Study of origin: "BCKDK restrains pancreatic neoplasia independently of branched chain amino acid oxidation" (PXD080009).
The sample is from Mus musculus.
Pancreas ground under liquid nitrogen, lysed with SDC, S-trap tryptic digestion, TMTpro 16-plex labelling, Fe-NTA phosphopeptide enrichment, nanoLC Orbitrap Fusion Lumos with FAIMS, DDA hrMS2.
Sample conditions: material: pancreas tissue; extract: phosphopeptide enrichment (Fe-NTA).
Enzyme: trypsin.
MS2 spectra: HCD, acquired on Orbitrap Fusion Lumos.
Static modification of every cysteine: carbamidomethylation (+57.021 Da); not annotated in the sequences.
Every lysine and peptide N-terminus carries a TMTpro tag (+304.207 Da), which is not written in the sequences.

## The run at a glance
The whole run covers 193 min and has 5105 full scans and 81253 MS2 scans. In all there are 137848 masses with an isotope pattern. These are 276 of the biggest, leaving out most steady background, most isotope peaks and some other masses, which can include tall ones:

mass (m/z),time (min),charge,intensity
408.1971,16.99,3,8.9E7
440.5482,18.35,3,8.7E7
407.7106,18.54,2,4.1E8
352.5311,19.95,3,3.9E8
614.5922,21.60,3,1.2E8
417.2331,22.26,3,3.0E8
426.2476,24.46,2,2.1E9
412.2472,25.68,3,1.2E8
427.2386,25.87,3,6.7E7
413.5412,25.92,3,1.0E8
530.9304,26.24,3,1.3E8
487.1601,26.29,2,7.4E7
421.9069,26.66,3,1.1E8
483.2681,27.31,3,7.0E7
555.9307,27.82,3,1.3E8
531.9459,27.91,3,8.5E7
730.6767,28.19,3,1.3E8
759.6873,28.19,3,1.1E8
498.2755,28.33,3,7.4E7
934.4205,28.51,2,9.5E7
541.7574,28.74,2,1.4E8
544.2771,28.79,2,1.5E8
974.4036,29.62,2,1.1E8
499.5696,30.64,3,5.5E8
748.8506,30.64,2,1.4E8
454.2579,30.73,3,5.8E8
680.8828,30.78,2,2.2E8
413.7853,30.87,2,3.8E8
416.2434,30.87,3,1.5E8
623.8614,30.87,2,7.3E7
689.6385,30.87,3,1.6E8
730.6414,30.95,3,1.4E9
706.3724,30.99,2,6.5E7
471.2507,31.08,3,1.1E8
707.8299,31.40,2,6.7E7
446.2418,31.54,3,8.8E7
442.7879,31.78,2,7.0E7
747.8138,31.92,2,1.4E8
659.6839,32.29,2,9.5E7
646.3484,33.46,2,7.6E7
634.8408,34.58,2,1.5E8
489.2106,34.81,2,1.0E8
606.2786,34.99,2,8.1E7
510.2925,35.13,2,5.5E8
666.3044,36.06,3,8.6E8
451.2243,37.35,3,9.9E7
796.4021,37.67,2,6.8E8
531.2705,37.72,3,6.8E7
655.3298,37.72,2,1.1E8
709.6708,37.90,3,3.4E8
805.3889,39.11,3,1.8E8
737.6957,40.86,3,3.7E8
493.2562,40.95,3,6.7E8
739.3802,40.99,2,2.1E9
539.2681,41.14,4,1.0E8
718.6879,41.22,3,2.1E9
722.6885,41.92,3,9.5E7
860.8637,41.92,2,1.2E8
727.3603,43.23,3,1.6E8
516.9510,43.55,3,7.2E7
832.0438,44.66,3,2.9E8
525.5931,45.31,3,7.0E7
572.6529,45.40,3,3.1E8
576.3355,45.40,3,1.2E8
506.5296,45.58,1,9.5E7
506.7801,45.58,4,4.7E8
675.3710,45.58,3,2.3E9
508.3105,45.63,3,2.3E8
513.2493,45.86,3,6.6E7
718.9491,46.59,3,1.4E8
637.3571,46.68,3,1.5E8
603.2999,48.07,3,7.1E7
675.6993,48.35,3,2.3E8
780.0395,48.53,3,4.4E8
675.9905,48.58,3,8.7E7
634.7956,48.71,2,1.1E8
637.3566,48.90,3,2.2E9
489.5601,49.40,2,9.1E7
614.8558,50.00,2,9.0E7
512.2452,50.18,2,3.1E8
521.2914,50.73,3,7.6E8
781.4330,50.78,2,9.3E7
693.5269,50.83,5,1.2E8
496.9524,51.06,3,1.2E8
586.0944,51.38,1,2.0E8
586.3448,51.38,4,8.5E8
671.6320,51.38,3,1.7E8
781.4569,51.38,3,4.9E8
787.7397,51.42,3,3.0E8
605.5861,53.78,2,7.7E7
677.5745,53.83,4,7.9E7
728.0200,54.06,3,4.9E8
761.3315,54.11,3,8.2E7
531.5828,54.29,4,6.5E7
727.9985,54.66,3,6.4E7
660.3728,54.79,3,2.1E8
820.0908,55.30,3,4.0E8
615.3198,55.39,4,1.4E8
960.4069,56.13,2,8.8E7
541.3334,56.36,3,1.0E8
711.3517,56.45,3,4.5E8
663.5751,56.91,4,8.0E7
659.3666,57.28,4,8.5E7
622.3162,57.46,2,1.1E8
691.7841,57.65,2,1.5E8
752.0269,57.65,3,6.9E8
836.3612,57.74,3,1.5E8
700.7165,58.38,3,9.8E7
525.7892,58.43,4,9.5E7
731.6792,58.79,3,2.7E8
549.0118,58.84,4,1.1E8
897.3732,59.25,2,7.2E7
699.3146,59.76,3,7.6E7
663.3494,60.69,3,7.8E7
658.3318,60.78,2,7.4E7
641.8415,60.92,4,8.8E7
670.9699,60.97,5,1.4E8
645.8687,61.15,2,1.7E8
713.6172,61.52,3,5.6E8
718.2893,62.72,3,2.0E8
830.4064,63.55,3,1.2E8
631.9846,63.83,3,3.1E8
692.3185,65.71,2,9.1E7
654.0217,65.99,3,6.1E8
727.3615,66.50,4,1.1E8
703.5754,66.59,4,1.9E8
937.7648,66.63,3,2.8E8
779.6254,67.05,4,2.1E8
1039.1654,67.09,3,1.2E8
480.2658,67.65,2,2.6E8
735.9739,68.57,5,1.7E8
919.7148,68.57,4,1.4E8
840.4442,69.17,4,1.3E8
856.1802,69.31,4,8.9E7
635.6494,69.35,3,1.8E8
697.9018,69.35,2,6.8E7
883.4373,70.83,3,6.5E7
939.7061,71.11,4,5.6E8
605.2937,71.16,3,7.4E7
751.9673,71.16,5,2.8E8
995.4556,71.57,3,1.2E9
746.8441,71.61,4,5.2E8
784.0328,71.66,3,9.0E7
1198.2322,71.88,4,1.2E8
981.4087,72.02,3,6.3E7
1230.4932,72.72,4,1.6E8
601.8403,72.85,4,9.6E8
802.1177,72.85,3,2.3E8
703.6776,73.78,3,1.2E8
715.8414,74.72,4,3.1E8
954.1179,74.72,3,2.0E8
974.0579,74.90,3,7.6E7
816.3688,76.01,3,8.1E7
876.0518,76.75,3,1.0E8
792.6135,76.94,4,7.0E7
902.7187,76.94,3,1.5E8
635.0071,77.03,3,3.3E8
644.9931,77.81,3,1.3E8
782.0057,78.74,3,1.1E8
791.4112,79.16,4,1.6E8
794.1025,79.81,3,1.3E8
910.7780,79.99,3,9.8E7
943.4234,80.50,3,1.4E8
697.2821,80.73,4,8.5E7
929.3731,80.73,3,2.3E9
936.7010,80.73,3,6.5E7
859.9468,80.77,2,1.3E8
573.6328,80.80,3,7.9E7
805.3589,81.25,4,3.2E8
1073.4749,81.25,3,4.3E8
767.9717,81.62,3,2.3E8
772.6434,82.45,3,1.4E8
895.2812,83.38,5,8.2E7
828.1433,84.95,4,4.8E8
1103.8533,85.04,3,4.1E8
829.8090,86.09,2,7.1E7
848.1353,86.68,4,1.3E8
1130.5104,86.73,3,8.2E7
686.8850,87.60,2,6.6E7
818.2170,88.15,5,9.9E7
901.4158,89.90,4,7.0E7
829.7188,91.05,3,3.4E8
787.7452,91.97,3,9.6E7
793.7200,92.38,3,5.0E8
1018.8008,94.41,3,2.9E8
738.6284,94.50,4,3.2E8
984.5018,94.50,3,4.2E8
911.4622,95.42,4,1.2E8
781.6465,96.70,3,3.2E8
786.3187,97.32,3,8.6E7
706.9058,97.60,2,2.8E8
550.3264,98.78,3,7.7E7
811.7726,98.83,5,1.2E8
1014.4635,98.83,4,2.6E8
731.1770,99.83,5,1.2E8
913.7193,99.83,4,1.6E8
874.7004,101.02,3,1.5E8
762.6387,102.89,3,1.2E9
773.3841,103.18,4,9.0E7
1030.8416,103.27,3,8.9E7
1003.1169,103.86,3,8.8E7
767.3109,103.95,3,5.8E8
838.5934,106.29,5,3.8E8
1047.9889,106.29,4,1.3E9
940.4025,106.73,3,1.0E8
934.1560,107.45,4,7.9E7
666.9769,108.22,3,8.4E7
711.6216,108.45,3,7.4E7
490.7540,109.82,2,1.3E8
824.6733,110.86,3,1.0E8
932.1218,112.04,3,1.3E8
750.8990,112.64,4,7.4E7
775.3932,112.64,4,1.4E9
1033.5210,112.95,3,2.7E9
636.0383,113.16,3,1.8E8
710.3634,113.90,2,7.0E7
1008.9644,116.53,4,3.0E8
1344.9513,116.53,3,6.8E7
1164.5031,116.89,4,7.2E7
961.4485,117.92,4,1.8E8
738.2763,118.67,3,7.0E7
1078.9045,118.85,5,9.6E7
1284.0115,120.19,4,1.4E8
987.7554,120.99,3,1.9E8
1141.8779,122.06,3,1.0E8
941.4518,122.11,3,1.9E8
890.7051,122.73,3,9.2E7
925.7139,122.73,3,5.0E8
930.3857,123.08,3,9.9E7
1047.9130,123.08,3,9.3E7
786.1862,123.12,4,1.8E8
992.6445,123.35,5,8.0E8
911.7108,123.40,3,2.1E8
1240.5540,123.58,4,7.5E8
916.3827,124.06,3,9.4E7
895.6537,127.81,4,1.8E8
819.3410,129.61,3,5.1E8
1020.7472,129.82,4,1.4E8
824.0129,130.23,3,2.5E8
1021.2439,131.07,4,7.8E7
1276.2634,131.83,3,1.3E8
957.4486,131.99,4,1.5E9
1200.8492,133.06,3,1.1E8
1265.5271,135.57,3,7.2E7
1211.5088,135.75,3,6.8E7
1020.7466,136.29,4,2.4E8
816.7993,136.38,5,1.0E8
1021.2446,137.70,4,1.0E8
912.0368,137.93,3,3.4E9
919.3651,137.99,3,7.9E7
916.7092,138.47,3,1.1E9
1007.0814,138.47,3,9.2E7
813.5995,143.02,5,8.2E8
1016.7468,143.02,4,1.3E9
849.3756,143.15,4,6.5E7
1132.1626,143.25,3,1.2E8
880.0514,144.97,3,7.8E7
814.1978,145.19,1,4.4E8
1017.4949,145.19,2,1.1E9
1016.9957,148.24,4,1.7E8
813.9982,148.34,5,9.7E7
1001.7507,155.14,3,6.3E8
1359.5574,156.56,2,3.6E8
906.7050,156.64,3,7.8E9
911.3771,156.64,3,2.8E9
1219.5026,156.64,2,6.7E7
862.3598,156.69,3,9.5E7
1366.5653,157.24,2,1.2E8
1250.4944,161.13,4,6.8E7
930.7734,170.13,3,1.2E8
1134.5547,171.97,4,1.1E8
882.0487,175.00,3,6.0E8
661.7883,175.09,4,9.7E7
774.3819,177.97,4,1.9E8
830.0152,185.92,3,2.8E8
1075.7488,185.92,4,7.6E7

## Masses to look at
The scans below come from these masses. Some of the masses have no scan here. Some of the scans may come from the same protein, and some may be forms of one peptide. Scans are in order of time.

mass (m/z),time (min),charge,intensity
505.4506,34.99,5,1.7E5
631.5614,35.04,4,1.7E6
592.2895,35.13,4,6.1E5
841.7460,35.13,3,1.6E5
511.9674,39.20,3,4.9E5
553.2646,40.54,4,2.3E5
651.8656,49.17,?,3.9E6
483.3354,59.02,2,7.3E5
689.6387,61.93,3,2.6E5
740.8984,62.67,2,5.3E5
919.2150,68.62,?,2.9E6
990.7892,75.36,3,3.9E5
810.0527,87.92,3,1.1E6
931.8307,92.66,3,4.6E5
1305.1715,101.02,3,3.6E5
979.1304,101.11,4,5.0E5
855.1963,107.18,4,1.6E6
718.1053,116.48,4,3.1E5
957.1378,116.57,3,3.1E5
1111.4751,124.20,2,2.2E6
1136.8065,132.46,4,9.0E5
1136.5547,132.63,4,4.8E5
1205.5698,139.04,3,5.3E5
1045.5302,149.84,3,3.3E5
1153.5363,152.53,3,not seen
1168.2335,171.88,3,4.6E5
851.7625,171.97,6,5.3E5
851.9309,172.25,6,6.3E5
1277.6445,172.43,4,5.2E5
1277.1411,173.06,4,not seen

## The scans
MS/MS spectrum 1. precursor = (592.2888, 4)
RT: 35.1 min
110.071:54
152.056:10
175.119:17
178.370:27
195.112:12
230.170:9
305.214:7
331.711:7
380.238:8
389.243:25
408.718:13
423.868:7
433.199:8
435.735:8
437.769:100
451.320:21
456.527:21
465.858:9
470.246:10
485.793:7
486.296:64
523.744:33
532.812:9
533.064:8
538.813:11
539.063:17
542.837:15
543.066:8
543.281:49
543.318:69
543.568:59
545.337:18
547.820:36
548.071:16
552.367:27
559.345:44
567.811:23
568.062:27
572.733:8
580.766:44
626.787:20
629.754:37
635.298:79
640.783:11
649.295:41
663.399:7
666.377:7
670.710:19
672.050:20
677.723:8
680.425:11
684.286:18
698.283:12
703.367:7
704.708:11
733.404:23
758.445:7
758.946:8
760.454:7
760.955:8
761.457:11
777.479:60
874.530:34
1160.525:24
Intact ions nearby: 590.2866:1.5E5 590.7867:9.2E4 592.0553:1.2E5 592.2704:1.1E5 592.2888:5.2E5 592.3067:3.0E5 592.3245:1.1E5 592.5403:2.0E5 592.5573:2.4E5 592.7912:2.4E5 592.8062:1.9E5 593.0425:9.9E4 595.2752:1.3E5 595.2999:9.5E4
ID: RNGS(+79.97)DDDNHPPPQTK 99%
Source protein: VCP nuclear cofactor family member 1 (Vcf1, A2A6P4)
Fragment assignments:
* 451.320 = y1
* 552.367 = y2
* 680.425 = y3
* 777.479 = y4
* 389.243 = y4^2
* 874.530 = y5
* 437.769 = y5^2
* 486.296 = y6^2
* 572.733 = b7^2
* 629.754 = b8^2
* 698.283 = b9^2
* 465.858 = b9^3
* 663.399 = y3-17
* 331.711 = y3-18^2
* 760.454 = y4-17
* 380.238 = y4-18^2
* 408.718 = b5-98^2
* 523.744 = b7-98^2
* 1160.525 = b8-98
* 580.766 = b8-98^2
* 649.295 = b9-98^2
* 195.112 = internal PP
* 110.071 = imm(H)
* 305.214 = tag ion

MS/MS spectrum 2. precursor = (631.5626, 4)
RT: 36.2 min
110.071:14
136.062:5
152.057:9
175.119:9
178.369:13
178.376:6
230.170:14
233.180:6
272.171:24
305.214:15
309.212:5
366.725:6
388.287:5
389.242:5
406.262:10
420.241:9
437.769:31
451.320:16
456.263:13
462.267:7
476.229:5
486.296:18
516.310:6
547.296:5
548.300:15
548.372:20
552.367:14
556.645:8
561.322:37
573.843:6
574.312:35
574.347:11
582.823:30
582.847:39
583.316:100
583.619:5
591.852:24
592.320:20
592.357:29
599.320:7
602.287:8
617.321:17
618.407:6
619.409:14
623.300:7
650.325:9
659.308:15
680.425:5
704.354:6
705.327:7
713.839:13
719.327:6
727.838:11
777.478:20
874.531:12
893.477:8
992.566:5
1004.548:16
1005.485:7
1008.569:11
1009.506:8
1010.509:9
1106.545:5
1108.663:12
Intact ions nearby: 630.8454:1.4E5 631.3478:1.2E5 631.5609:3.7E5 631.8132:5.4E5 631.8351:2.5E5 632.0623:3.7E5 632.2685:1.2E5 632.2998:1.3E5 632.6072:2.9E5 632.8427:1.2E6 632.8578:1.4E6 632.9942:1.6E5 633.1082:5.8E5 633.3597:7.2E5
Compared with scan 1, the neutral mass is about 157.10 Da heavier. Recurring here: scan 1's y1, y2, y3, y4, y4^2, y5, y5^2 and y6^2.
ID: RRN(+0.98)GS(+79.97)DDDNHPPPQTK 90%
Source protein: VCP nuclear cofactor family member 1 (Vcf1, A2A6P4)
Fragment assignments:
* 451.320 = y1
* 552.367 = y2
* 680.425 = y3
* 777.478 = y4
* 389.242 = y4^2
* 874.531 = y5
* 437.769 = y5^2
* 486.296 = y6^2
* 309.212 = b2^2
* 366.725 = b3^2
* 602.287 = b8-98^2
* 659.308 = b9-98^2
* 727.838 = b10-98^2
* 110.071 = imm(H)
* 305.214 = tag ion

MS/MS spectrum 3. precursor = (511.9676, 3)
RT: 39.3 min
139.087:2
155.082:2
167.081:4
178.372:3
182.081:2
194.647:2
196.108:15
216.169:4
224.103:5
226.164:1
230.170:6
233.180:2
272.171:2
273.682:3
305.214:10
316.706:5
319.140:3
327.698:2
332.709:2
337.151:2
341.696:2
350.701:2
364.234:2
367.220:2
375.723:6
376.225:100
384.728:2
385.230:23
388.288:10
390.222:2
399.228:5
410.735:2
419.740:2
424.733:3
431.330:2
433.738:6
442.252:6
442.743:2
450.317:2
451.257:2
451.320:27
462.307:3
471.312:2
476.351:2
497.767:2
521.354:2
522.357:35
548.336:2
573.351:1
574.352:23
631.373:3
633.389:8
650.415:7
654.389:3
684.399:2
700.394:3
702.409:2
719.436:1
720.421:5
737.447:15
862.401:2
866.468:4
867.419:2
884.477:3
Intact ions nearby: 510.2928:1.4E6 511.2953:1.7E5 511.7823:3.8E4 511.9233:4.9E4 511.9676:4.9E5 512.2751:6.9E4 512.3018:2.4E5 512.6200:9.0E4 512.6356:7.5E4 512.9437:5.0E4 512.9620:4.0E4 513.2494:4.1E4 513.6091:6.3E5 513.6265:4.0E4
ID: VVT(+79.97)ISQAK 70%; else VVT(+79.97)IQSAK 5%
These differ by one swap of neighbours.
Fragment assignments, assuming the first:
* 451.320 = y1
* 226.164 = y1^2
* 522.357 = y2
* 650.415 = y3
* 737.447 = y4
* 884.477 = b5
* 633.389 = y3-17
* 719.436 = y4-18
* 720.421 = y4-17
* 866.468 = b5-18
* 305.214 = tag ion

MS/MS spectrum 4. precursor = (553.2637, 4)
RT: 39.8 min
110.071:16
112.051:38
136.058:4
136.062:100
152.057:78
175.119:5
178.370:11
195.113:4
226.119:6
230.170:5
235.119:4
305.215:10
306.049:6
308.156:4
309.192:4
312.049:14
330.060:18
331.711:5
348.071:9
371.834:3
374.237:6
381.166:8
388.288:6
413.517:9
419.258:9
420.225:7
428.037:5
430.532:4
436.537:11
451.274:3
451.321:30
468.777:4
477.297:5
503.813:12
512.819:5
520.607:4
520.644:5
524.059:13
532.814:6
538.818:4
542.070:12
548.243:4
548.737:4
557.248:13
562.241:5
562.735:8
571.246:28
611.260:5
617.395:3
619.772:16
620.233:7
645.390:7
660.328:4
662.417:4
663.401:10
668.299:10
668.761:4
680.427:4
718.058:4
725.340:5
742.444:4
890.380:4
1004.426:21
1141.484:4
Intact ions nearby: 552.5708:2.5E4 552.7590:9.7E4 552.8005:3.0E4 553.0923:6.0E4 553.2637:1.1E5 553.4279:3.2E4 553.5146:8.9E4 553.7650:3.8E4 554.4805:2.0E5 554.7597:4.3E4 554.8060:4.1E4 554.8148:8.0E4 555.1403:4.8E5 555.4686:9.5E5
Relative to scan 1, this peptide measures about 156.10 Da lighter. The peaks in common include that scan's y1 and y3. Moved by the same mass, divided by the ion's charge: that scan's b9^2 to 620.233 (b8^2 here).
ID: NGS(+79.97)DDDNHPPPQTK 99%
Source protein: VCP nuclear cofactor family member 1 (Vcf1, A2A6P4)
Fragment assignments:
* 451.321 = y1
* 680.427 = y3
* 419.258 = b1
* 620.233 = b8^2
* 668.761 = b9^2
* 662.417 = y3-18
* 663.401 = y3-17
* 331.711 = y3-18^2
* 660.328 = b4-98
* 890.380 = b6-98
* 1004.426 = b7-98
* 1141.484 = b8-98
* 571.246 = b8-98^2
* 619.772 = b9-98^2
* 668.299 = b10-98^2
* 420.225 = internal PPPQ
* 110.071 = imm(H)
* 305.215 = tag ion

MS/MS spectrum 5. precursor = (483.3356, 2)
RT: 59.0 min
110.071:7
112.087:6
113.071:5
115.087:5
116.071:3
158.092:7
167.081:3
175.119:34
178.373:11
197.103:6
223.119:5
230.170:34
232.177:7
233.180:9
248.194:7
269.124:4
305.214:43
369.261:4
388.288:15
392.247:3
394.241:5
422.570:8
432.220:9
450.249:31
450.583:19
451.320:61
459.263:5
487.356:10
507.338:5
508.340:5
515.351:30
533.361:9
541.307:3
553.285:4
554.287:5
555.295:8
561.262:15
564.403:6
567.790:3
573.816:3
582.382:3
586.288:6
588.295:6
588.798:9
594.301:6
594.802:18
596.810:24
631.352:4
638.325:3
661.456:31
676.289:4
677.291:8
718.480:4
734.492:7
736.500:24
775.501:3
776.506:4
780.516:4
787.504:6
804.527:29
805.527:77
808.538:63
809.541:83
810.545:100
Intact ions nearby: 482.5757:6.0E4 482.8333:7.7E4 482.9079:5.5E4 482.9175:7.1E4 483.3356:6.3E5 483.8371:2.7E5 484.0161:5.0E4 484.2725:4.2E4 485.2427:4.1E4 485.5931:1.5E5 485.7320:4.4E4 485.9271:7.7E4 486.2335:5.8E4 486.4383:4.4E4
ID: no reliable match

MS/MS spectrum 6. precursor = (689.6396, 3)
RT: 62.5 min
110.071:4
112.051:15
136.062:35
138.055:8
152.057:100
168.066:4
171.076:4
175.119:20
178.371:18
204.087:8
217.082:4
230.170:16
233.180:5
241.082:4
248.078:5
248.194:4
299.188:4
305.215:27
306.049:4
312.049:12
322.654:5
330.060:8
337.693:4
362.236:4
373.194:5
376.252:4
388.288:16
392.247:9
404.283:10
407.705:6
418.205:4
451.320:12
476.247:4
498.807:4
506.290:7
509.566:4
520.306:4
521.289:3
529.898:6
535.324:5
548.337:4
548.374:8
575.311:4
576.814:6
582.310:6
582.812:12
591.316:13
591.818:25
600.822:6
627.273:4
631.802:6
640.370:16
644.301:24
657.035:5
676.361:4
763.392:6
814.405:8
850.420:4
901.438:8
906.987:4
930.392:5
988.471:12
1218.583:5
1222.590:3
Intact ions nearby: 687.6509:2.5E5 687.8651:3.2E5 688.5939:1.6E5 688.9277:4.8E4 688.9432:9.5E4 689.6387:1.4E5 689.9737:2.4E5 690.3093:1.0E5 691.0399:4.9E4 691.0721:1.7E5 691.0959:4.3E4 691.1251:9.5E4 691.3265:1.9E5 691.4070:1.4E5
ID: SNS(+79.97)TSSMSSGLPEQDR 70%; else SNST(+79.97)SSMSSGLPEQDR 15%; else SNSTS(+79.97)SMSSGLPEQDR 10%; else SNSTSS(+79.97)MSSGLPEQDR 5%
The fragments leave the site open.
Source protein: Tyrosine-protein kinase ABL2 (Abl2, Q4JIM5)
Fragment assignments, assuming the first:
* 175.119 = y1
* 418.205 = y3
* 644.301 = y5
* 322.654 = y5^2
* 814.405 = y7
* 407.705 = y7^2
* 901.438 = y8
* 988.471 = y9
* 392.247 = b1
* 506.290 = b2
* 627.273 = y5-17
* 575.311 = b3-98
* 676.361 = b4-98
* 763.392 = b5-98
* 850.420 = b6-98
* 930.392 = b6-18
* 305.215 = tag ion

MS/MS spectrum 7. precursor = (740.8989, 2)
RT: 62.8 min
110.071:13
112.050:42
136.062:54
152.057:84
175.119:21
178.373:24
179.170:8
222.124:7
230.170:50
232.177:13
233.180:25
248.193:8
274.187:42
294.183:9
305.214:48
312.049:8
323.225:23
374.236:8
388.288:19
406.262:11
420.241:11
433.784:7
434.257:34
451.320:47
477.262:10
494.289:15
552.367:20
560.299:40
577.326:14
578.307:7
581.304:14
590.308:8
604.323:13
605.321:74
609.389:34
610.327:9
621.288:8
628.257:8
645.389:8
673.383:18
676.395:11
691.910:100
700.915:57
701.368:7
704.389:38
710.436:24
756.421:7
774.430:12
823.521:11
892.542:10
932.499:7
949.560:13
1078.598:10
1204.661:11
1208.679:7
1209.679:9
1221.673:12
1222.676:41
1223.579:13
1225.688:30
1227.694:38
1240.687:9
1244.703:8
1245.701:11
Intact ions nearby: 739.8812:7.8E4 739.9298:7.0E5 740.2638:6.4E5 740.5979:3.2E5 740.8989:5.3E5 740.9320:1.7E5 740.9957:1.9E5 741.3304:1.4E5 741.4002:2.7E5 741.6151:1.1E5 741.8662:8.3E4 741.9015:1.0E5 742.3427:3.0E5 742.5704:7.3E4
ID: EGS(+79.97)LTGTK 98%
Source protein: Brefeldin A-inhibited guanine nucleotide-exchange protein 1 (Arfgef1, G3X9K3)
Fragment assignments:
* 451.320 = y1
* 552.367 = y2
* 609.389 = y3
* 710.436 = y4
* 823.521 = y5
* 434.257 = b1
* 892.542 = y6-98
* 949.560 = y7-98
* 560.299 = b3-98
* 673.383 = b4-98
* 774.430 = b5-98
* 932.499 = b7-98
* 406.262 = a1
* 691.910 = prec-98^2
* 305.214 = tag ion

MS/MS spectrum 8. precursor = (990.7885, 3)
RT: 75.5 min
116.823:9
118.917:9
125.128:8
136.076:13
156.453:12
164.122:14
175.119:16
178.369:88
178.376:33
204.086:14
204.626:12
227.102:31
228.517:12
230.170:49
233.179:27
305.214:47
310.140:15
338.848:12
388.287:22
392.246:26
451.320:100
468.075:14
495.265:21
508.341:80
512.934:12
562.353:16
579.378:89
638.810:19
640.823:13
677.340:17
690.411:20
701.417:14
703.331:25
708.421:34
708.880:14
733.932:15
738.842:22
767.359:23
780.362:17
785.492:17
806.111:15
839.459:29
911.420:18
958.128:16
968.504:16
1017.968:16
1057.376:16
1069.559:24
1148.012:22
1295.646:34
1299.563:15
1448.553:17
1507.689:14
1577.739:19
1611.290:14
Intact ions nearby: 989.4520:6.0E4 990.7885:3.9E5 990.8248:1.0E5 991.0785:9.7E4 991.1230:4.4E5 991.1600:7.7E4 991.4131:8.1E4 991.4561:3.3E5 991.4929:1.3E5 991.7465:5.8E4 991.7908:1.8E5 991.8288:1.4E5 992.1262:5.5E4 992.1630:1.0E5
ID: STS(+79.97)DNREEAEATPETEMEAGK 65%; else ST(+79.97)SDNREEAEATPETEMEAGK 25%; else S(+79.97)TSDNREEAEATPETEMEAGK 5%
The fragments leave the site open.
Source protein: Rho GTPase-activating protein 30 (Arhgap30, Q640N3)
Fragment assignments, assuming the first:
* 451.320 = y1
* 508.341 = y2
* 579.378 = y3
* 708.421 = y4
* 839.459 = y5
* 968.504 = y6
* 1069.559 = y7
* 1295.646 = y9
* 392.246 = b1
* 562.353 = y3-17
* 690.411 = y4-18
* 677.340 = b4-98
* 638.810 = b9-98^2
* 703.331 = b10-98^2
* 738.842 = b11-98^2
* 1577.739 = b12-98
* 958.128 = prec-98^3
* 227.102 = internal PE
* 305.214 = tag ion

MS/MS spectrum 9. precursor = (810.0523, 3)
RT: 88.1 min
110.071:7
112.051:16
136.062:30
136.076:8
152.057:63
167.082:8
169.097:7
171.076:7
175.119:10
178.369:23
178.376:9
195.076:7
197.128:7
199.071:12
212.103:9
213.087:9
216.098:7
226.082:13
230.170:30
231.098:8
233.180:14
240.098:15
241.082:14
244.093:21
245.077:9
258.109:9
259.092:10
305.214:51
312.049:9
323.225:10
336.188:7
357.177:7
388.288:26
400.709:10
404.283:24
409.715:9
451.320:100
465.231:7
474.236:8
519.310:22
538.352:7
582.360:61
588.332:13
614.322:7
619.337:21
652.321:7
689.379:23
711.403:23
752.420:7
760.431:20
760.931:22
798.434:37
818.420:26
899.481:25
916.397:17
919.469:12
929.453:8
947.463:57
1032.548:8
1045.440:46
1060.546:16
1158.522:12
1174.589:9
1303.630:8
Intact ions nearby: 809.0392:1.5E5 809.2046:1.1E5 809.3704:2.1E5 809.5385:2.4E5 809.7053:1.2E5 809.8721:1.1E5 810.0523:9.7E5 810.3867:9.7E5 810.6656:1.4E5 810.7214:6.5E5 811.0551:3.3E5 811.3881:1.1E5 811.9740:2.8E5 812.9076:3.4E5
ID: VDS(+79.97)TEEINEQTSEMK 90%; else VDST(+79.97)EEINEQTSEMK 10%
The fragments leave the site open.
Source protein: Rho GTPase-activating protein 30 (Arhgap30, Q640N3)
Fragment assignments, assuming the first:
* 451.320 = y1
* 582.360 = y2
* 711.403 = y3
* 798.434 = y4
* 899.481 = y5
* 404.283 = b1
* 519.310 = b2
* 916.397 = b5
* 1045.440 = b6
* 1158.522 = b7
* 588.332 = b3-98
* 689.379 = b4-98
* 818.420 = b5-98
* 947.463 = b6-98
* 1060.546 = b7-98
* 1174.589 = b8-98
* 1303.630 = b9-98
* 213.087 = internal TE-18
* 216.098 = internal NE-28
* 226.082 = internal NE-18
* 231.098 = internal TE
* 240.098 = internal EQ-18
* 241.082 = internal EE-18
* 244.093 = internal NE
* 258.109 = internal EQ
* 259.092 = internal EE
* 357.177 = internal EIN
* 305.214 = tag ion

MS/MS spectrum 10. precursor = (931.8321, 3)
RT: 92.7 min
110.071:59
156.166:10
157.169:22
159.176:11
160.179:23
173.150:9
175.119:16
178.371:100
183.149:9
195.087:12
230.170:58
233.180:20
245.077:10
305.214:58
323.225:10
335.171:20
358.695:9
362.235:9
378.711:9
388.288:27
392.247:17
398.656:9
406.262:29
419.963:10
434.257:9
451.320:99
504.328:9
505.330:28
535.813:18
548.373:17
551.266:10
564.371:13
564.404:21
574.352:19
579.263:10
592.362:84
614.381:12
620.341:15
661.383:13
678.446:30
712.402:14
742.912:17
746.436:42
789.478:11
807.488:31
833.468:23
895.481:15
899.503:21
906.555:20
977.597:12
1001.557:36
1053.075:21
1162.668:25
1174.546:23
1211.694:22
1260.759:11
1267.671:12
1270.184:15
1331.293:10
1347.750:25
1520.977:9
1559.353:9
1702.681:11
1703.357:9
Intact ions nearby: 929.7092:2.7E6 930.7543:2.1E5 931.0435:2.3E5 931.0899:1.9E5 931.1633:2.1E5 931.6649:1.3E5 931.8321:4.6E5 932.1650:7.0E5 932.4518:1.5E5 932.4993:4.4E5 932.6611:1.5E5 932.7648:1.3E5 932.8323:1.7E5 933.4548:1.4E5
ID: TVSPGSVS(+79.97)PIHGQGQAVENLK 99%
Source protein: Intersectin-2 (Itsn2, Q9Z0R6)
Fragment assignments:
* 451.320 = y1
* 564.404 = y2
* 678.446 = y3
* 807.488 = y4
* 906.555 = y5
* 977.597 = y6
* 1162.668 = y8
* 1347.750 = y10
* 742.912 = y11^2
* 406.262 = b1
* 505.330 = b2
* 592.362 = b3
* 746.436 = b5
* 833.468 = b6
* 789.478 = y4-18
* 574.352 = b3-18
* 1001.557 = b8-98
* 1211.694 = b10-98
* 895.481 = b16-98^2
* 564.371 = a3
* 195.087 = internal HG
* 110.071 = imm(H)
* 305.214 = tag ion

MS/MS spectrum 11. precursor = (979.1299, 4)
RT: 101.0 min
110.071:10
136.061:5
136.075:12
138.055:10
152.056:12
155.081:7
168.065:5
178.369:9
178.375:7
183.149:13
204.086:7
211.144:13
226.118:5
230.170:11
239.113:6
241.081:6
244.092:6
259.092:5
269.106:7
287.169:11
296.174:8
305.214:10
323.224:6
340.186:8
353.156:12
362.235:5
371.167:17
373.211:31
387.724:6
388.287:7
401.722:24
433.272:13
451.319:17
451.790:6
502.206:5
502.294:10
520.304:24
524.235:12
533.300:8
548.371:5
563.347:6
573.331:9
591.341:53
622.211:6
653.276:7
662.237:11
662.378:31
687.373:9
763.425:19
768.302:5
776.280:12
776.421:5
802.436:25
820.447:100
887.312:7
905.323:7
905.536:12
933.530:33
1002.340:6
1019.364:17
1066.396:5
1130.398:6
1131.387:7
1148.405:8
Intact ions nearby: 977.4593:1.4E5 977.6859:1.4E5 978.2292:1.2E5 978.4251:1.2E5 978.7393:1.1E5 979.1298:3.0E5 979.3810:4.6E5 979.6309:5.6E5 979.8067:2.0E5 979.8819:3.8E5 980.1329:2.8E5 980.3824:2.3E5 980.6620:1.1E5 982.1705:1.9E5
ID: GASAATGIPLES(+79.97)DEDS(+79.97)NDNDNDLENENCMHTN 90%
Source protein: Ubiquitin carboxyl-terminal hydrolase 15 (Usp15, Q8R5H1)
Fragment assignments:
* 371.167 = y3
* 502.206 = y4
* 662.237 = y5
* 776.280 = y6
* 905.323 = y7
* 1019.364 = y8
* 1148.405 = y9
* 362.235 = b1
* 433.272 = b2
* 520.304 = b3
* 591.341 = b4
* 662.378 = b5
* 763.425 = b6
* 820.447 = b7
* 933.530 = b8
* 353.156 = y3-18
* 887.312 = y7-18
* 1002.340 = y8-17
* 1130.398 = y9-18
* 1131.387 = y9-17
* 502.294 = b3-18
* 573.331 = b4-18
* 802.436 = b7-18
* 563.347 = a4
* 905.536 = a8
* 183.149 = internal IP-28
* 211.144 = internal IP
* 239.113 = internal HT
* 244.092 = internal EN
* 269.106 = internal MH
* 340.186 = internal PLE
* 622.211 = internal PLES(+79.97)D
* 110.071 = imm(H)
* 305.214 = tag ion

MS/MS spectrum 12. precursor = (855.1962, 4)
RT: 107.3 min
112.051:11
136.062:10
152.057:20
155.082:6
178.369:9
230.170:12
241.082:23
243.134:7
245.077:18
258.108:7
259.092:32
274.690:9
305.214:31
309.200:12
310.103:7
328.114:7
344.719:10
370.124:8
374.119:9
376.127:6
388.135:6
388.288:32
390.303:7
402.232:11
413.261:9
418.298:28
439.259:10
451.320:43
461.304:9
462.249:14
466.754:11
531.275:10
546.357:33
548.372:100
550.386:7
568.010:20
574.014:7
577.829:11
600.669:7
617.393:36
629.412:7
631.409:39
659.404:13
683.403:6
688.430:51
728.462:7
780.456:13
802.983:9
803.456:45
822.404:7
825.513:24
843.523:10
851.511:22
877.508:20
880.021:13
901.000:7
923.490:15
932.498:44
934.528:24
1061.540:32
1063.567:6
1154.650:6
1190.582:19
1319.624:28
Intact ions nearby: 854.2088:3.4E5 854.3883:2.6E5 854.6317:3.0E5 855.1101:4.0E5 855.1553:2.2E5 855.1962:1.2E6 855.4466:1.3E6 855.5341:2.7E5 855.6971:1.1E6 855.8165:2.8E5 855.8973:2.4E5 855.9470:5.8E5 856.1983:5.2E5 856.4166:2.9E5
ID: LQAADEEEELEGPPSYKPPT(+79.97)PK 99%
Source protein: Nectin-2 (Nectin2, P32507)
Fragment assignments:
* 451.320 = y1
* 548.372 = y2
* 274.690 = y2^2
* 923.490 = y5
* 462.249 = y5^2
* 600.669 = y10^3
* 418.298 = b1
* 546.357 = b2
* 617.393 = b3
* 688.430 = b4
* 803.456 = b5
* 932.498 = b6
* 1061.540 = b7
* 1190.582 = b8
* 1319.624 = b9
* 631.409 = y3-98
* 728.462 = y4-98
* 825.513 = y5-98
* 413.261 = y5-98^2
* 629.412 = y6-98^2
* 802.983 = y9-98^2
* 851.511 = y10-98^2
* 880.021 = y11-98^2
* 390.303 = a1
* 155.082 = internal GP
* 241.082 = internal EE-18
* 243.134 = internal EL
* 245.077 = internal DE
* 258.108 = internal AAD
* 259.092 = internal EE
* 370.124 = internal EEE-18
* 374.119 = internal DEE
* 376.127 = internal PPT(+79.97)
* 388.135 = internal EEE
* 683.403 = internal SYK
* 780.456 = internal PSYK
* 877.508 = internal PPSYK
* 305.214 = tag ion

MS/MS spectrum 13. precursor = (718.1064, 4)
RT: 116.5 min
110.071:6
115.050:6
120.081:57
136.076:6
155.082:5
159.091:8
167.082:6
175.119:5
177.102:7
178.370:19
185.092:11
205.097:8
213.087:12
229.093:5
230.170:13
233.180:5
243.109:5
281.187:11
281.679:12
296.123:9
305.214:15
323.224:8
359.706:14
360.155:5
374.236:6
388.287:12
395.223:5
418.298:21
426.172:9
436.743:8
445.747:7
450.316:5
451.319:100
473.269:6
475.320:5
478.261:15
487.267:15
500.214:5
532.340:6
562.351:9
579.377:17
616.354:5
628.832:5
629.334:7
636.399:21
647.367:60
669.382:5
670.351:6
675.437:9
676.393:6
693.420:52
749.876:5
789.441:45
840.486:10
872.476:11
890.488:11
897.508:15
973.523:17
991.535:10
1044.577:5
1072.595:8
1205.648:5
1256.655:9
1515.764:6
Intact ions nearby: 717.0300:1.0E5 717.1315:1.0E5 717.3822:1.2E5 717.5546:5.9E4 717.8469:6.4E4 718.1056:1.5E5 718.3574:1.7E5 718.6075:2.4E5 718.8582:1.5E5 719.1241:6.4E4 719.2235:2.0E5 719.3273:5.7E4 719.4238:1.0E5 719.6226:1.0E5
ID: IGGDAATTVNNNT(+79.97)PDFGFGGQK 90%; else IGGDAATT(+79.97)VNNNTPDFGFGGQK 5%
The fragments leave the site open.
Source protein: Far upstream element-binding protein 2 (Khsrp, Q3U0V1)
Fragment assignments, assuming the first:
* 451.319 = y1
* 579.377 = y2
* 636.399 = y3
* 693.420 = y4
* 840.486 = y5
* 897.508 = y6
* 1044.577 = y7
* 1256.655 = y9
* 628.832 = y9^2
* 418.298 = b1
* 475.320 = b2
* 532.340 = b3
* 647.367 = b4
* 789.441 = b6
* 890.488 = b7
* 991.535 = b8
* 562.351 = y2-17
* 281.679 = y2-17^2
* 676.393 = y4-17
* 670.351 = y10-98^2
* 872.476 = b7-18
* 973.523 = b8-18
* 1072.595 = b9-18
* 1515.764 = b13-98
* 115.050 = internal GG
* 177.102 = internal FG-28
* 185.092 = internal PD-28
* 205.097 = internal FG
* 213.087 = internal PD
* 229.093 = internal NN
* 243.109 = internal GGQ
* 360.155 = internal PDF
* 120.081 = imm(F)
* 305.214 = tag ion
* 629.334 = y9^2 13C

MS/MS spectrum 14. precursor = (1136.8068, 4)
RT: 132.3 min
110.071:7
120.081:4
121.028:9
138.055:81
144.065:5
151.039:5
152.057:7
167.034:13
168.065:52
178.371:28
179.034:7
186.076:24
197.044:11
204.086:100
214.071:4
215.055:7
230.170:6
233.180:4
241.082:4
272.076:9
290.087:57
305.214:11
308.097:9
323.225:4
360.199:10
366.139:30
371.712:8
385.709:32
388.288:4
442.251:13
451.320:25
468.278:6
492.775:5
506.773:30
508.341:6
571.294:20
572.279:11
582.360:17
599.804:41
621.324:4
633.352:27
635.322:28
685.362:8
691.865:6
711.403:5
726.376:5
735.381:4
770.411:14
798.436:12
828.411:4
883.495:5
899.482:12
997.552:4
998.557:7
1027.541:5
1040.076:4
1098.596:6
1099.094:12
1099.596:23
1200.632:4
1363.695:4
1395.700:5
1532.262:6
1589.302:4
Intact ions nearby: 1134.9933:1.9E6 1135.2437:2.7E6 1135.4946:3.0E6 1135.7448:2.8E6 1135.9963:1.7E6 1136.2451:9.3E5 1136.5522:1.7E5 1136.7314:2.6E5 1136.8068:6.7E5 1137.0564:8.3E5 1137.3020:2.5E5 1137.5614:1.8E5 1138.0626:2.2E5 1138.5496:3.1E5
ID: GVGDHLEEGALSEGPGVELLRVDS(+79.97)TEEINEQTSEMK via the M+1 peak 60%; else GVGDHLEEGALSEGPGVELLRVDST(+79.97)EEINEQTSEMK via the M+1 peak 25%
The fragments leave the site open.
Source protein: Rho GTPase-activating protein 30 (Arhgap30, Q640N3)
Fragment assignments, assuming the first:
* 451.320 = y1
* 582.360 = y2
* 711.403 = y3
* 798.436 = y4
* 899.482 = y5
* 1027.541 = y6
* 633.352 = b4
* 770.411 = b5
* 385.709 = b5^2
* 883.495 = b6
* 442.251 = b6^2
* 506.773 = b7^2
* 571.294 = b8^2
* 599.804 = b9^2
* 635.322 = b10^2
* 691.865 = b11^2
* 735.381 = b12^2
* 828.411 = b14^2
* 1395.700 = y22-98^2
* 1532.262 = y25-98^2
* 726.376 = b12-18^2
* 110.071 = imm(H)
* 305.214 = tag ion

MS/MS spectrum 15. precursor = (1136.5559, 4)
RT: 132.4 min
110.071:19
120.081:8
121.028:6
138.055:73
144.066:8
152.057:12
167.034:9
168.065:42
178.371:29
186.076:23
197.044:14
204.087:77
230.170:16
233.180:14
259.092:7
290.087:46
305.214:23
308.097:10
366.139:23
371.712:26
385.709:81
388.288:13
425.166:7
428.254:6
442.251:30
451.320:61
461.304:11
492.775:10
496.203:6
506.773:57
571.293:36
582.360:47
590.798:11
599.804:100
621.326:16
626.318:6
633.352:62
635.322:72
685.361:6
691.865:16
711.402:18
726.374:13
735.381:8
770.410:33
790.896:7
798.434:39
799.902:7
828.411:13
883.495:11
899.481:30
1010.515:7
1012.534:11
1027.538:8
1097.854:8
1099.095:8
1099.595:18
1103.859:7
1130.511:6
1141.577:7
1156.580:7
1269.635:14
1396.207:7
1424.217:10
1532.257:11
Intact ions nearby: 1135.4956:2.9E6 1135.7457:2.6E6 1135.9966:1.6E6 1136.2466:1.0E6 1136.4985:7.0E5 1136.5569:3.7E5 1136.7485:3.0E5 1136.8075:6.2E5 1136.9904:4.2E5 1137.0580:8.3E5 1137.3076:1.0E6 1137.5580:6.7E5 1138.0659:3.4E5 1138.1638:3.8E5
Against scan 9, the neutral mass is about 2115.06 Da heavier. Recurring here: that scan's y1, y2, y3, y4 and y5.
ID: GVGDHLEEGALSEGPGVELLRVDS(+79.97)TEEINEQTSEMK 65%; else GVGDHLEEGALSEGPGVELLRVDST(+79.97)EEINEQTSEMK 30%
The fragments leave the site open.
Source protein: Rho GTPase-activating protein 30 (Arhgap30, Q640N3)
Fragment assignments, assuming the first:
* 451.320 = y1
* 582.360 = y2
* 711.402 = y3
* 798.434 = y4
* 899.481 = y5
* 1027.538 = y6
* 1156.580 = y7
* 461.304 = b2
* 633.352 = b4
* 770.410 = b5
* 385.709 = b5^2
* 883.495 = b6
* 442.251 = b6^2
* 1012.534 = b7
* 506.773 = b7^2
* 1141.577 = b8
* 571.293 = b8^2
* 599.804 = b9^2
* 1269.635 = b10
* 635.322 = b10^2
* 691.865 = b11^2
* 735.381 = b12^2
* 799.902 = b13^2
* 828.411 = b14^2
* 1010.515 = y6-17
* 1424.217 = y23-98^2
* 1532.257 = y25-98^2
* 590.798 = b9-18^2
* 626.318 = b10-18^2
* 726.374 = b12-18^2
* 790.896 = b13-18^2
* 259.092 = internal EE
* 110.071 = imm(H)
* 305.214 = tag ion

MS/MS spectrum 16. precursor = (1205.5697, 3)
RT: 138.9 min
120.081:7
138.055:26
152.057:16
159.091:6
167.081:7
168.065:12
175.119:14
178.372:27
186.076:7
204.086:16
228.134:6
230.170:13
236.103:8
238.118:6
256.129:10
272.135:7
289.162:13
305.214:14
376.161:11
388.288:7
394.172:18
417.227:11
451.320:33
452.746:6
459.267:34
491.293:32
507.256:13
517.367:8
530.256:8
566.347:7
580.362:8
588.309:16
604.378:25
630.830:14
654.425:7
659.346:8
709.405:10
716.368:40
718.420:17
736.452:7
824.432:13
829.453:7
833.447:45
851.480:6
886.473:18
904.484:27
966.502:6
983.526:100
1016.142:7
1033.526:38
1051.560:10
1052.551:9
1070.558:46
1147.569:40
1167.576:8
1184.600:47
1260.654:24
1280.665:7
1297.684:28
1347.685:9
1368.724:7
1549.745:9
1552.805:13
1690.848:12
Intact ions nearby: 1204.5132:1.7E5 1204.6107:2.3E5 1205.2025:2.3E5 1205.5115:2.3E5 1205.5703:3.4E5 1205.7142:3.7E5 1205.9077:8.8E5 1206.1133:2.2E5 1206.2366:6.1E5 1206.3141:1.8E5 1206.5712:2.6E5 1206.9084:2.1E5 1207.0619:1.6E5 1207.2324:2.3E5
ID: WLNDAENLSSDSTASS(+79.97)PSALNSPGLGAEGLNR 65%; else WLNDAENLSSDSTAS(+79.97)SPSALNSPGLGAEGLNR 15%; else WLNDAENLSSDS(+79.97)TASSPSALNSPGLGAEGLNR 10%; else WLNDAENLSSDST(+79.97)ASSPSALNSPGLGAEGLNR 5%
The fragments leave the site open.
Source protein: POU domain, class 2, transcription factor 1 (Pou2f1, P25425)
Fragment assignments, assuming the first:
* 175.119 = y1
* 289.162 = y2
* 459.267 = y4
* 588.309 = y5
* 659.346 = y6
* 716.368 = y7
* 829.453 = y8
* 886.473 = y9
* 983.526 = y10
* 1070.558 = y11
* 1184.600 = y12
* 1297.684 = y13
* 1368.724 = y14
* 1552.805 = y16
* 491.293 = b1
* 604.378 = b2
* 718.420 = b3
* 833.447 = b4
* 904.484 = b5
* 1033.526 = b6
* 1147.569 = b7
* 1260.654 = b8
* 1347.685 = b9
* 1549.745 = b11
* 272.135 = y2-17
* 966.502 = y10-17
* 1052.551 = y11-18
* 1167.576 = y12-17
* 1280.665 = y13-17
* 228.134 = internal LN
* 238.118 = internal PSA-18
* 256.129 = internal PSA
* 159.091 = imm(W)
* 305.214 = tag ion

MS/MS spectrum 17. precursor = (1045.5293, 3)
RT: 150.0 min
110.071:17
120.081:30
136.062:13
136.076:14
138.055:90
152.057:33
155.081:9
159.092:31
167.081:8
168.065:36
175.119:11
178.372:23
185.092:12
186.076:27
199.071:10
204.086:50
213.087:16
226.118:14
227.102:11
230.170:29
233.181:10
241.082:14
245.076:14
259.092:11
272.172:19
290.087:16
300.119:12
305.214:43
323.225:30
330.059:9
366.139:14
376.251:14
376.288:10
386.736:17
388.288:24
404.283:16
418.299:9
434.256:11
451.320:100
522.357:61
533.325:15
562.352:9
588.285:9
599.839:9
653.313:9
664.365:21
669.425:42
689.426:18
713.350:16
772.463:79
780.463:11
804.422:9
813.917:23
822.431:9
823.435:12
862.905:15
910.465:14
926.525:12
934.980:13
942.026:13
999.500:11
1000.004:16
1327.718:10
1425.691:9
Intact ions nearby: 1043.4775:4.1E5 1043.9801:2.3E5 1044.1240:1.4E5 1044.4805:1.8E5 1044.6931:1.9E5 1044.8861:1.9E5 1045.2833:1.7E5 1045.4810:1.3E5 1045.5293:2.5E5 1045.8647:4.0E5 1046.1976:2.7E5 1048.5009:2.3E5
ID: RIDT(+79.97)PSLEEPSDLEELEQFAK 98%
Source protein: POU domain, class 2, transcription factor 1 (Pou2f1, P25425)
Fragment assignments:
* 451.320 = y1
* 522.357 = y2
* 669.425 = y3
* 926.525 = y5
* 689.426 = b3
* 1425.691 = b9
* 713.350 = b9^2
* 862.905 = b12^2
* 780.463 = y4-17
* 772.463 = b4-98
* 386.736 = b4-98^2
* 599.839 = b8-98^2
* 1327.718 = b9-98
* 664.365 = b9-98^2
* 813.917 = b12-98^2
* 934.980 = b14-98^2
* 999.500 = b15-98^2
* 300.119 = internal PSD
* 653.313 = internal PSLEEP
* 120.081 = imm(F)
* 305.214 = tag ion
* 1000.004 = b15-98^2 13C

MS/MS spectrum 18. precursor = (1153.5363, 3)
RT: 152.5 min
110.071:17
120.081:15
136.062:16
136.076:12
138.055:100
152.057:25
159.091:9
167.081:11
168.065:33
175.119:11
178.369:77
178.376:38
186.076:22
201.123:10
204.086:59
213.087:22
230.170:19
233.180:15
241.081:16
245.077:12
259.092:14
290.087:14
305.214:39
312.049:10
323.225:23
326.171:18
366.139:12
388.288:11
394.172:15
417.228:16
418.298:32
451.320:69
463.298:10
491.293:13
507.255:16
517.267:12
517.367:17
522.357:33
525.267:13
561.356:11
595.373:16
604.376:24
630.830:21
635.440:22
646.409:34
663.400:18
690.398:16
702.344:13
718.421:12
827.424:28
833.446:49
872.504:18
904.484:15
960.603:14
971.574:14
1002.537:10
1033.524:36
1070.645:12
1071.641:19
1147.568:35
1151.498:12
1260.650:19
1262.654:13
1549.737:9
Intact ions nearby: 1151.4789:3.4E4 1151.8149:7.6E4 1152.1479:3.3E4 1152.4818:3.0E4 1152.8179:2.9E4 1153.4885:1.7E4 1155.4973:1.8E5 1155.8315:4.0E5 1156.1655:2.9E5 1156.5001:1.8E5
ID: WLNDAENLSSDSTASSPSALNS(+79.97)PGLGAEGLN 40%; else WLNDAENLSSDSTASS(+79.97)PSALNSPGLGAEGLN 25%; else WLNDAENLSSDSTASSPS(+79.97)ALNSPGLGAEGLN 5%; else WLNDAENLSSDSTAS(+79.97)SPSALNSPGLGAEGLN 5%
The fragments leave the site open.
Source protein: POU domain, class 2, transcription factor 1 (Pou2f1, P25425), if the peptide is right
Fragment assignments, assuming the first:
* 827.424 = y9
* 491.293 = b1
* 604.376 = b2
* 718.421 = b3
* 833.446 = b4
* 904.484 = b5
* 1033.524 = b6
* 1147.568 = b7
* 1260.650 = b8
* 1549.737 = b11
* 463.298 = a1
* 159.091 = imm(W)
* 305.214 = tag ion

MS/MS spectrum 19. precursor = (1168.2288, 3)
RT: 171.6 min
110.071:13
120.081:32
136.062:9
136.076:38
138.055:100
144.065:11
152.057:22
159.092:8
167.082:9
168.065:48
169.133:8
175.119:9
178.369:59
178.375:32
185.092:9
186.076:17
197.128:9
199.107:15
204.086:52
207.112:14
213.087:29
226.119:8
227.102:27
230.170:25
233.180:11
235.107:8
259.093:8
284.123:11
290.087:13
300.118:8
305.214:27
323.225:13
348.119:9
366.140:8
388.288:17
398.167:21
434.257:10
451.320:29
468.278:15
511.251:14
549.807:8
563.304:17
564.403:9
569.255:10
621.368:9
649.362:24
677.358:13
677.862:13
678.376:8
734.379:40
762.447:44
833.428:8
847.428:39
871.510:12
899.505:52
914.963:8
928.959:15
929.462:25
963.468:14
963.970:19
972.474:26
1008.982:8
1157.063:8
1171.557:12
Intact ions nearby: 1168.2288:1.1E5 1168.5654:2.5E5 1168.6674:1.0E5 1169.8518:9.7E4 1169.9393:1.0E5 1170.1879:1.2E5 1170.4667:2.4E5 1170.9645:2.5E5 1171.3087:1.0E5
ID: unidentified

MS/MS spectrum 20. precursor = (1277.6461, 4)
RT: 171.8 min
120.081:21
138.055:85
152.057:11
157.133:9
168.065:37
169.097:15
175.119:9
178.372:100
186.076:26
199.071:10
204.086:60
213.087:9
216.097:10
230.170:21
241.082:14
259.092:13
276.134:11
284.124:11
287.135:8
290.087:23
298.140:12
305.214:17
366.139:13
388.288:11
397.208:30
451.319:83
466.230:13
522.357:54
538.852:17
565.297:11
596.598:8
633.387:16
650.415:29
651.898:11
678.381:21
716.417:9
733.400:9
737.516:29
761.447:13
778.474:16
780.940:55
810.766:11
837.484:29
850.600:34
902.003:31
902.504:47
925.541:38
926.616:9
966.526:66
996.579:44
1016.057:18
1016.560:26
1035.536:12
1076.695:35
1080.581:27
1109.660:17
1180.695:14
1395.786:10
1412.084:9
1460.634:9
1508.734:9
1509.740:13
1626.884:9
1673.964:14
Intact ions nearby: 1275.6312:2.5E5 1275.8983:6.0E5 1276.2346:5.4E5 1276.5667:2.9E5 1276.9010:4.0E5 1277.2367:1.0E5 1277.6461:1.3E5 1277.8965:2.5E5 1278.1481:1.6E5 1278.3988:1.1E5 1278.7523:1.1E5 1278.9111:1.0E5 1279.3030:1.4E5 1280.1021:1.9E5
ID: KLPEPEEEIEEVEVS(+79.97)EEEGEDPALDSLSQAIAFQQAK via the M+2 peak 85%; else KLPEPEEEIEEVEVSEEEGEDPALDS(+79.97)LSQAIAFQQAK via the M+2 peak 10%
The fragments leave the site open.
Source protein: Zinc finger CCHC-type and RNA-binding motif-containing protein 1 (Zcrb1, Q9CZ96)
Fragment assignments, assuming the first:
* 451.319 = y1
* 522.357 = y2
* 650.415 = y3
* 778.474 = y4
* 925.541 = y5
* 996.579 = y6
* 1109.660 = y7
* 1180.695 = y8
* 1395.786 = y10
* 737.516 = b1
* 850.600 = b2
* 1076.695 = b4
* 538.852 = b4^2
* 651.898 = b6^2
* 716.417 = b7^2
* 780.940 = b8^2
* 1673.964 = b9
* 837.484 = b9^2
* 902.003 = b10^2
* 966.526 = b11^2
* 1016.057 = b12^2
* 1080.581 = b13^2
* 633.387 = y3-17
* 761.447 = y4-17
* 1508.734 = b21-98^2
* 169.097 = internal PA
* 213.087 = internal DP
* 216.097 = internal SQ
* 241.082 = internal EE-18
* 259.092 = internal EE
* 276.134 = internal FQ
* 284.124 = internal DPA
* 287.135 = internal SQA
* 397.208 = internal DPAL
* 120.081 = imm(F)
* 305.214 = tag ion
* 902.504 = b10^2 13C
* 1016.560 = b12^2 13C

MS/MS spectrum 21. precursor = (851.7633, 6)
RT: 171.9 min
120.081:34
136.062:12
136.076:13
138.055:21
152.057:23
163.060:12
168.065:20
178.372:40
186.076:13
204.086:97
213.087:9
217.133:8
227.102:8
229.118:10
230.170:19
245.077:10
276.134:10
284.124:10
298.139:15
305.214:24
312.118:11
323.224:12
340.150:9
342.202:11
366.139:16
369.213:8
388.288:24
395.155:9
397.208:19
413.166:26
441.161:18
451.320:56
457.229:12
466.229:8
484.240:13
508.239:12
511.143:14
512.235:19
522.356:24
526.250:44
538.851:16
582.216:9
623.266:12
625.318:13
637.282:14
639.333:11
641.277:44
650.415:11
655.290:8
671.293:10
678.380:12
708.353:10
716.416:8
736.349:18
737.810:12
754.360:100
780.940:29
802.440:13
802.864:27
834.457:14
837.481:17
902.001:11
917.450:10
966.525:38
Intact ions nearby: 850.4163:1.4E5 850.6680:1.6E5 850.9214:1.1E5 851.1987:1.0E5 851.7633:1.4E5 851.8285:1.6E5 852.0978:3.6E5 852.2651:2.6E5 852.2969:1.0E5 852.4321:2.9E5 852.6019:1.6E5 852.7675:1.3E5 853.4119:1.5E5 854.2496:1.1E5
ID: KLPEPEEEIEEVEVS(+79.97)EEEGEDPALDSLSQAIAFQQAK 35%; else KLPEPEEEIEEVEVSEEEGEDPALDSLS(+79.97)QAIAFQQAK 30%; else KLPEPEEEIEEVEVSEEEGEDPALDS(+79.97)LSQAIAFQQAK 25%
The fragments leave the site open.
Source protein: Zinc finger CCHC-type and RNA-binding motif-containing protein 1 (Zcrb1, Q9CZ96)
Fragment assignments, assuming the first:
* 451.320 = y1
* 522.356 = y2
* 650.415 = y3
* 538.851 = b4^2
* 716.416 = b7^2
* 780.940 = b8^2
* 837.481 = b9^2
* 902.001 = b10^2
* 966.525 = b11^2
* 120.081 = imm(F)
* 305.214 = tag ion

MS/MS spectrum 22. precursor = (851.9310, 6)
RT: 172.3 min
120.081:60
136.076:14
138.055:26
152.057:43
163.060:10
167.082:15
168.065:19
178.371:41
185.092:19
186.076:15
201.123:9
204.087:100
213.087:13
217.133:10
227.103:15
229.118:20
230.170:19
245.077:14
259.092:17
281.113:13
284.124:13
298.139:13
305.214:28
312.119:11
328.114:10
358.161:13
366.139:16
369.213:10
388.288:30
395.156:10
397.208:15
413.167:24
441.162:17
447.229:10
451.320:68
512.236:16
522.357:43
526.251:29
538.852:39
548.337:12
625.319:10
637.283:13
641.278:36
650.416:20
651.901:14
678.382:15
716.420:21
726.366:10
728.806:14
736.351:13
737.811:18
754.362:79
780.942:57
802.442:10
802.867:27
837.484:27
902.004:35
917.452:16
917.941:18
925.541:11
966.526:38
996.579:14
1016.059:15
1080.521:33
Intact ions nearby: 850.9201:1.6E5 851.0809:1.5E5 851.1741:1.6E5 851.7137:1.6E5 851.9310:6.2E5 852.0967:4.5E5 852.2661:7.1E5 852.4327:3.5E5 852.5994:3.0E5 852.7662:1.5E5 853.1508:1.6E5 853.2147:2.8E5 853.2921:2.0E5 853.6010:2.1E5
ID: KLPEPEEEIEEVEVS(+79.97)EEEGEDPALDSLSQAIAFQQAK via the M+1 peak 35%; else KLPEPEEEIEEVEVSEEEGEDPALDSLS(+79.97)QAIAFQQAK via the M+1 peak 30%; else KLPEPEEEIEEVEVSEEEGEDPALDS(+79.97)LSQAIAFQQAK via the M+1 peak 25%
The fragments leave the site open.
Source protein: Zinc finger CCHC-type and RNA-binding motif-containing protein 1 (Zcrb1, Q9CZ96)
Fragment assignments, assuming the first:
* 451.320 = y1
* 522.357 = y2
* 650.416 = y3
* 925.541 = y5
* 996.579 = y6
* 538.852 = b4^2
* 651.901 = b6^2
* 716.420 = b7^2
* 780.942 = b8^2
* 837.484 = b9^2
* 902.004 = b10^2
* 966.526 = b11^2
* 1016.059 = b12^2
* 284.124 = internal DPA
* 358.161 = internal EEV
* 397.208 = internal DPAL
* 413.167 = internal EDPA
* 120.081 = imm(F)
* 305.214 = tag ion

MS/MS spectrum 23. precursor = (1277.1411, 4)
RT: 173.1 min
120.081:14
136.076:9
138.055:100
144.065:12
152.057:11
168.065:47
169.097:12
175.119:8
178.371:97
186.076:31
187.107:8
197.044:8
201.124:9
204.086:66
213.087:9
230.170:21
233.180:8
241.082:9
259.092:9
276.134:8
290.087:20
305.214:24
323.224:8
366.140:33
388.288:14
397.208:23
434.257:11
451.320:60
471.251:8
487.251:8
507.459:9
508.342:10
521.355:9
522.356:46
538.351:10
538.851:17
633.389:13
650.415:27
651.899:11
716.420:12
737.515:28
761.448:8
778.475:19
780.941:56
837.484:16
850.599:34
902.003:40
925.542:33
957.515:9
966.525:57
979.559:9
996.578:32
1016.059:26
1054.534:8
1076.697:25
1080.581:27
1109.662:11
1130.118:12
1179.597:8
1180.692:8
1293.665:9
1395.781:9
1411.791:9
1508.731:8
ID: KLPEPEEEIEEVEVS(+79.97)EEEGEDPALDSLSQAIAFQQAK 90%; else KLPEPEEEIEEVEVSEEEGEDPALDS(+79.97)LSQAIAFQQAK 5%
The fragments leave the site open.
Source protein: Zinc finger CCHC-type and RNA-binding motif-containing protein 1 (Zcrb1, Q9CZ96)
Fragment assignments, assuming the first:
* 451.320 = y1
* 522.356 = y2
* 650.415 = y3
* 778.475 = y4
* 925.542 = y5
* 996.578 = y6
* 1109.662 = y7
* 1180.692 = y8
* 1395.781 = y10
* 737.515 = b1
* 850.599 = b2
* 1076.697 = b4
* 538.851 = b4^2
* 651.899 = b6^2
* 716.420 = b7^2
* 780.941 = b8^2
* 837.484 = b9^2
* 902.003 = b10^2
* 966.525 = b11^2
* 1016.059 = b12^2
* 1080.581 = b13^2
* 1130.118 = b14^2
* 633.389 = y3-17
* 761.448 = y4-17
* 979.559 = y6-17
* 957.515 = b11-18^2
* 1293.665 = b17-98^2
* 1508.731 = b21-98^2
* 169.097 = internal PA
* 201.124 = internal SL
* 213.087 = internal DP
* 241.082 = internal EE-18
* 259.092 = internal EE
* 276.134 = internal FQ
* 397.208 = internal DPAL
* 120.081 = imm(F)
* 305.214 = tag ion

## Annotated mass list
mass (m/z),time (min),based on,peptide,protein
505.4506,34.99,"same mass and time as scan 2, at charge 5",RRN(+0.98)GS(+79.97)DDDNHPPPQTK,Vcf1
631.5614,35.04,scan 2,RRN(+0.98)GS(+79.97)DDDNHPPPQTK,Vcf1
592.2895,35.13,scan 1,RNGS(+79.97)DDDNHPPPQTK,Vcf1
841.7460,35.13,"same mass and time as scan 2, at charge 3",RRN(+0.98)GS(+79.97)DDDNHPPPQTK,Vcf1
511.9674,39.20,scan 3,VVT(+79.97)ISQAK (uncertain),-
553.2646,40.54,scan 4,NGS(+79.97)DDDNHPPPQTK,Vcf1
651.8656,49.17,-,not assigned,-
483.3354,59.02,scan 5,not assigned,-
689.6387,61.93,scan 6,SNS(+79.97)TSSMSSGLPEQDR (site uncertain),Abl2
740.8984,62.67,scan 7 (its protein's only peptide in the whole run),EGS(+79.97)LTGTK,Arfgef1 (rests on one peptide)
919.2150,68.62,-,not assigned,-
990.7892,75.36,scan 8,STS(+79.97)DNREEAEATPETEMEAGK (site uncertain),Arhgap30
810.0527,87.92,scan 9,VDS(+79.97)TEEINEQTSEMK (site uncertain),Arhgap30
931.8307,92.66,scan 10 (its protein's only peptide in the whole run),TVSPGSVS(+79.97)PIHGQGQAVENLK,Itsn2 (rests on one peptide)
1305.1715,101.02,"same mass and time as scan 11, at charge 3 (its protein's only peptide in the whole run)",GASAATGIPLES(+79.97)DEDS(+79.97)NDNDNDLENENCMHTN,Usp15 (rests on one peptide)
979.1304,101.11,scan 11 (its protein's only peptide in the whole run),GASAATGIPLES(+79.97)DEDS(+79.97)NDNDNDLENENCMHTN,Usp15 (rests on one peptide)
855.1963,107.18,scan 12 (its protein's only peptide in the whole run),LQAADEEEELEGPPSYKPPT(+79.97)PK,Nectin2 (rests on one peptide)
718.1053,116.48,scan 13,IGGDAATTVNNNT(+79.97)PDFGFGGQK (site uncertain),Khsrp
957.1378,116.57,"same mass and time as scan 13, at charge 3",IGGDAATTVNNNT(+79.97)PDFGFGGQK (site uncertain),Khsrp
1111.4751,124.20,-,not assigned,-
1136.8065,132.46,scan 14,GVGDHLEEGALSEGPGVELLRVDS(+79.97)TEEINEQTSEMK via the M+1 peak (site uncertain),Arhgap30
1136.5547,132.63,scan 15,GVGDHLEEGALSEGPGVELLRVDS(+79.97)TEEINEQTSEMK (site uncertain),Arhgap30
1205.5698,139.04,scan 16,WLNDAENLSSDSTASS(+79.97)PSALNSPGLGAEGLNR (site uncertain),Pou2f1
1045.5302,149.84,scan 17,RIDT(+79.97)PSLEEPSDLEELEQFAK,Pou2f1
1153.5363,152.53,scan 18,WLNDAENLSSDSTASSPSALNS(+79.97)PGLGAEGLN (only a guess),"Pou2f1, if the peptide is right"
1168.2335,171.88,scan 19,not assigned,-
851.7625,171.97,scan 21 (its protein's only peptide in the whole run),KLPEPEEEIEEVEVS(+79.97)EEEGEDPALDSLSQAIAFQQAK (site uncertain),Zcrb1 (rests on one peptide)
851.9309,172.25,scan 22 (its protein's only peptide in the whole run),KLPEPEEEIEEVEVS(+79.97)EEEGEDPALDSLSQAIAFQQAK via the M+1 peak (site uncertain),Zcrb1 (rests on one peptide)
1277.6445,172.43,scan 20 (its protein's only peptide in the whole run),KLPEPEEEIEEVEVS(+79.97)EEEGEDPALDSLSQAIAFQQAK via the M+2 peak (site uncertain),Zcrb1 (rests on one peptide)
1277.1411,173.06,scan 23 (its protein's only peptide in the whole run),KLPEPEEEIEEVEVS(+79.97)EEEGEDPALDSLSQAIAFQQAK (site uncertain),Zcrb1 (rests on one peptide)

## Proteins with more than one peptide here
- Scans 1, 2 and 4: 3 peptides of VCP nuclear cofactor family member 1 (Vcf1, A2A6P4). These scans cover residues 78-93 of its 185 residues.
- Scans 8, 9, 14 and 15: 3 peptides of Rho GTPase-activating protein 30 (Arhgap30, Q640N3). These scans cover residues 669-689 and 852-887 of its 1101 residues.
- Scans 16 and 17: 2 peptides of POU domain, class 2, transcription factor 1 (Pou2f1, P25425). These scans cover residues 274-294 and 350-381 of its 770 residues. Scan 18 may belong here too.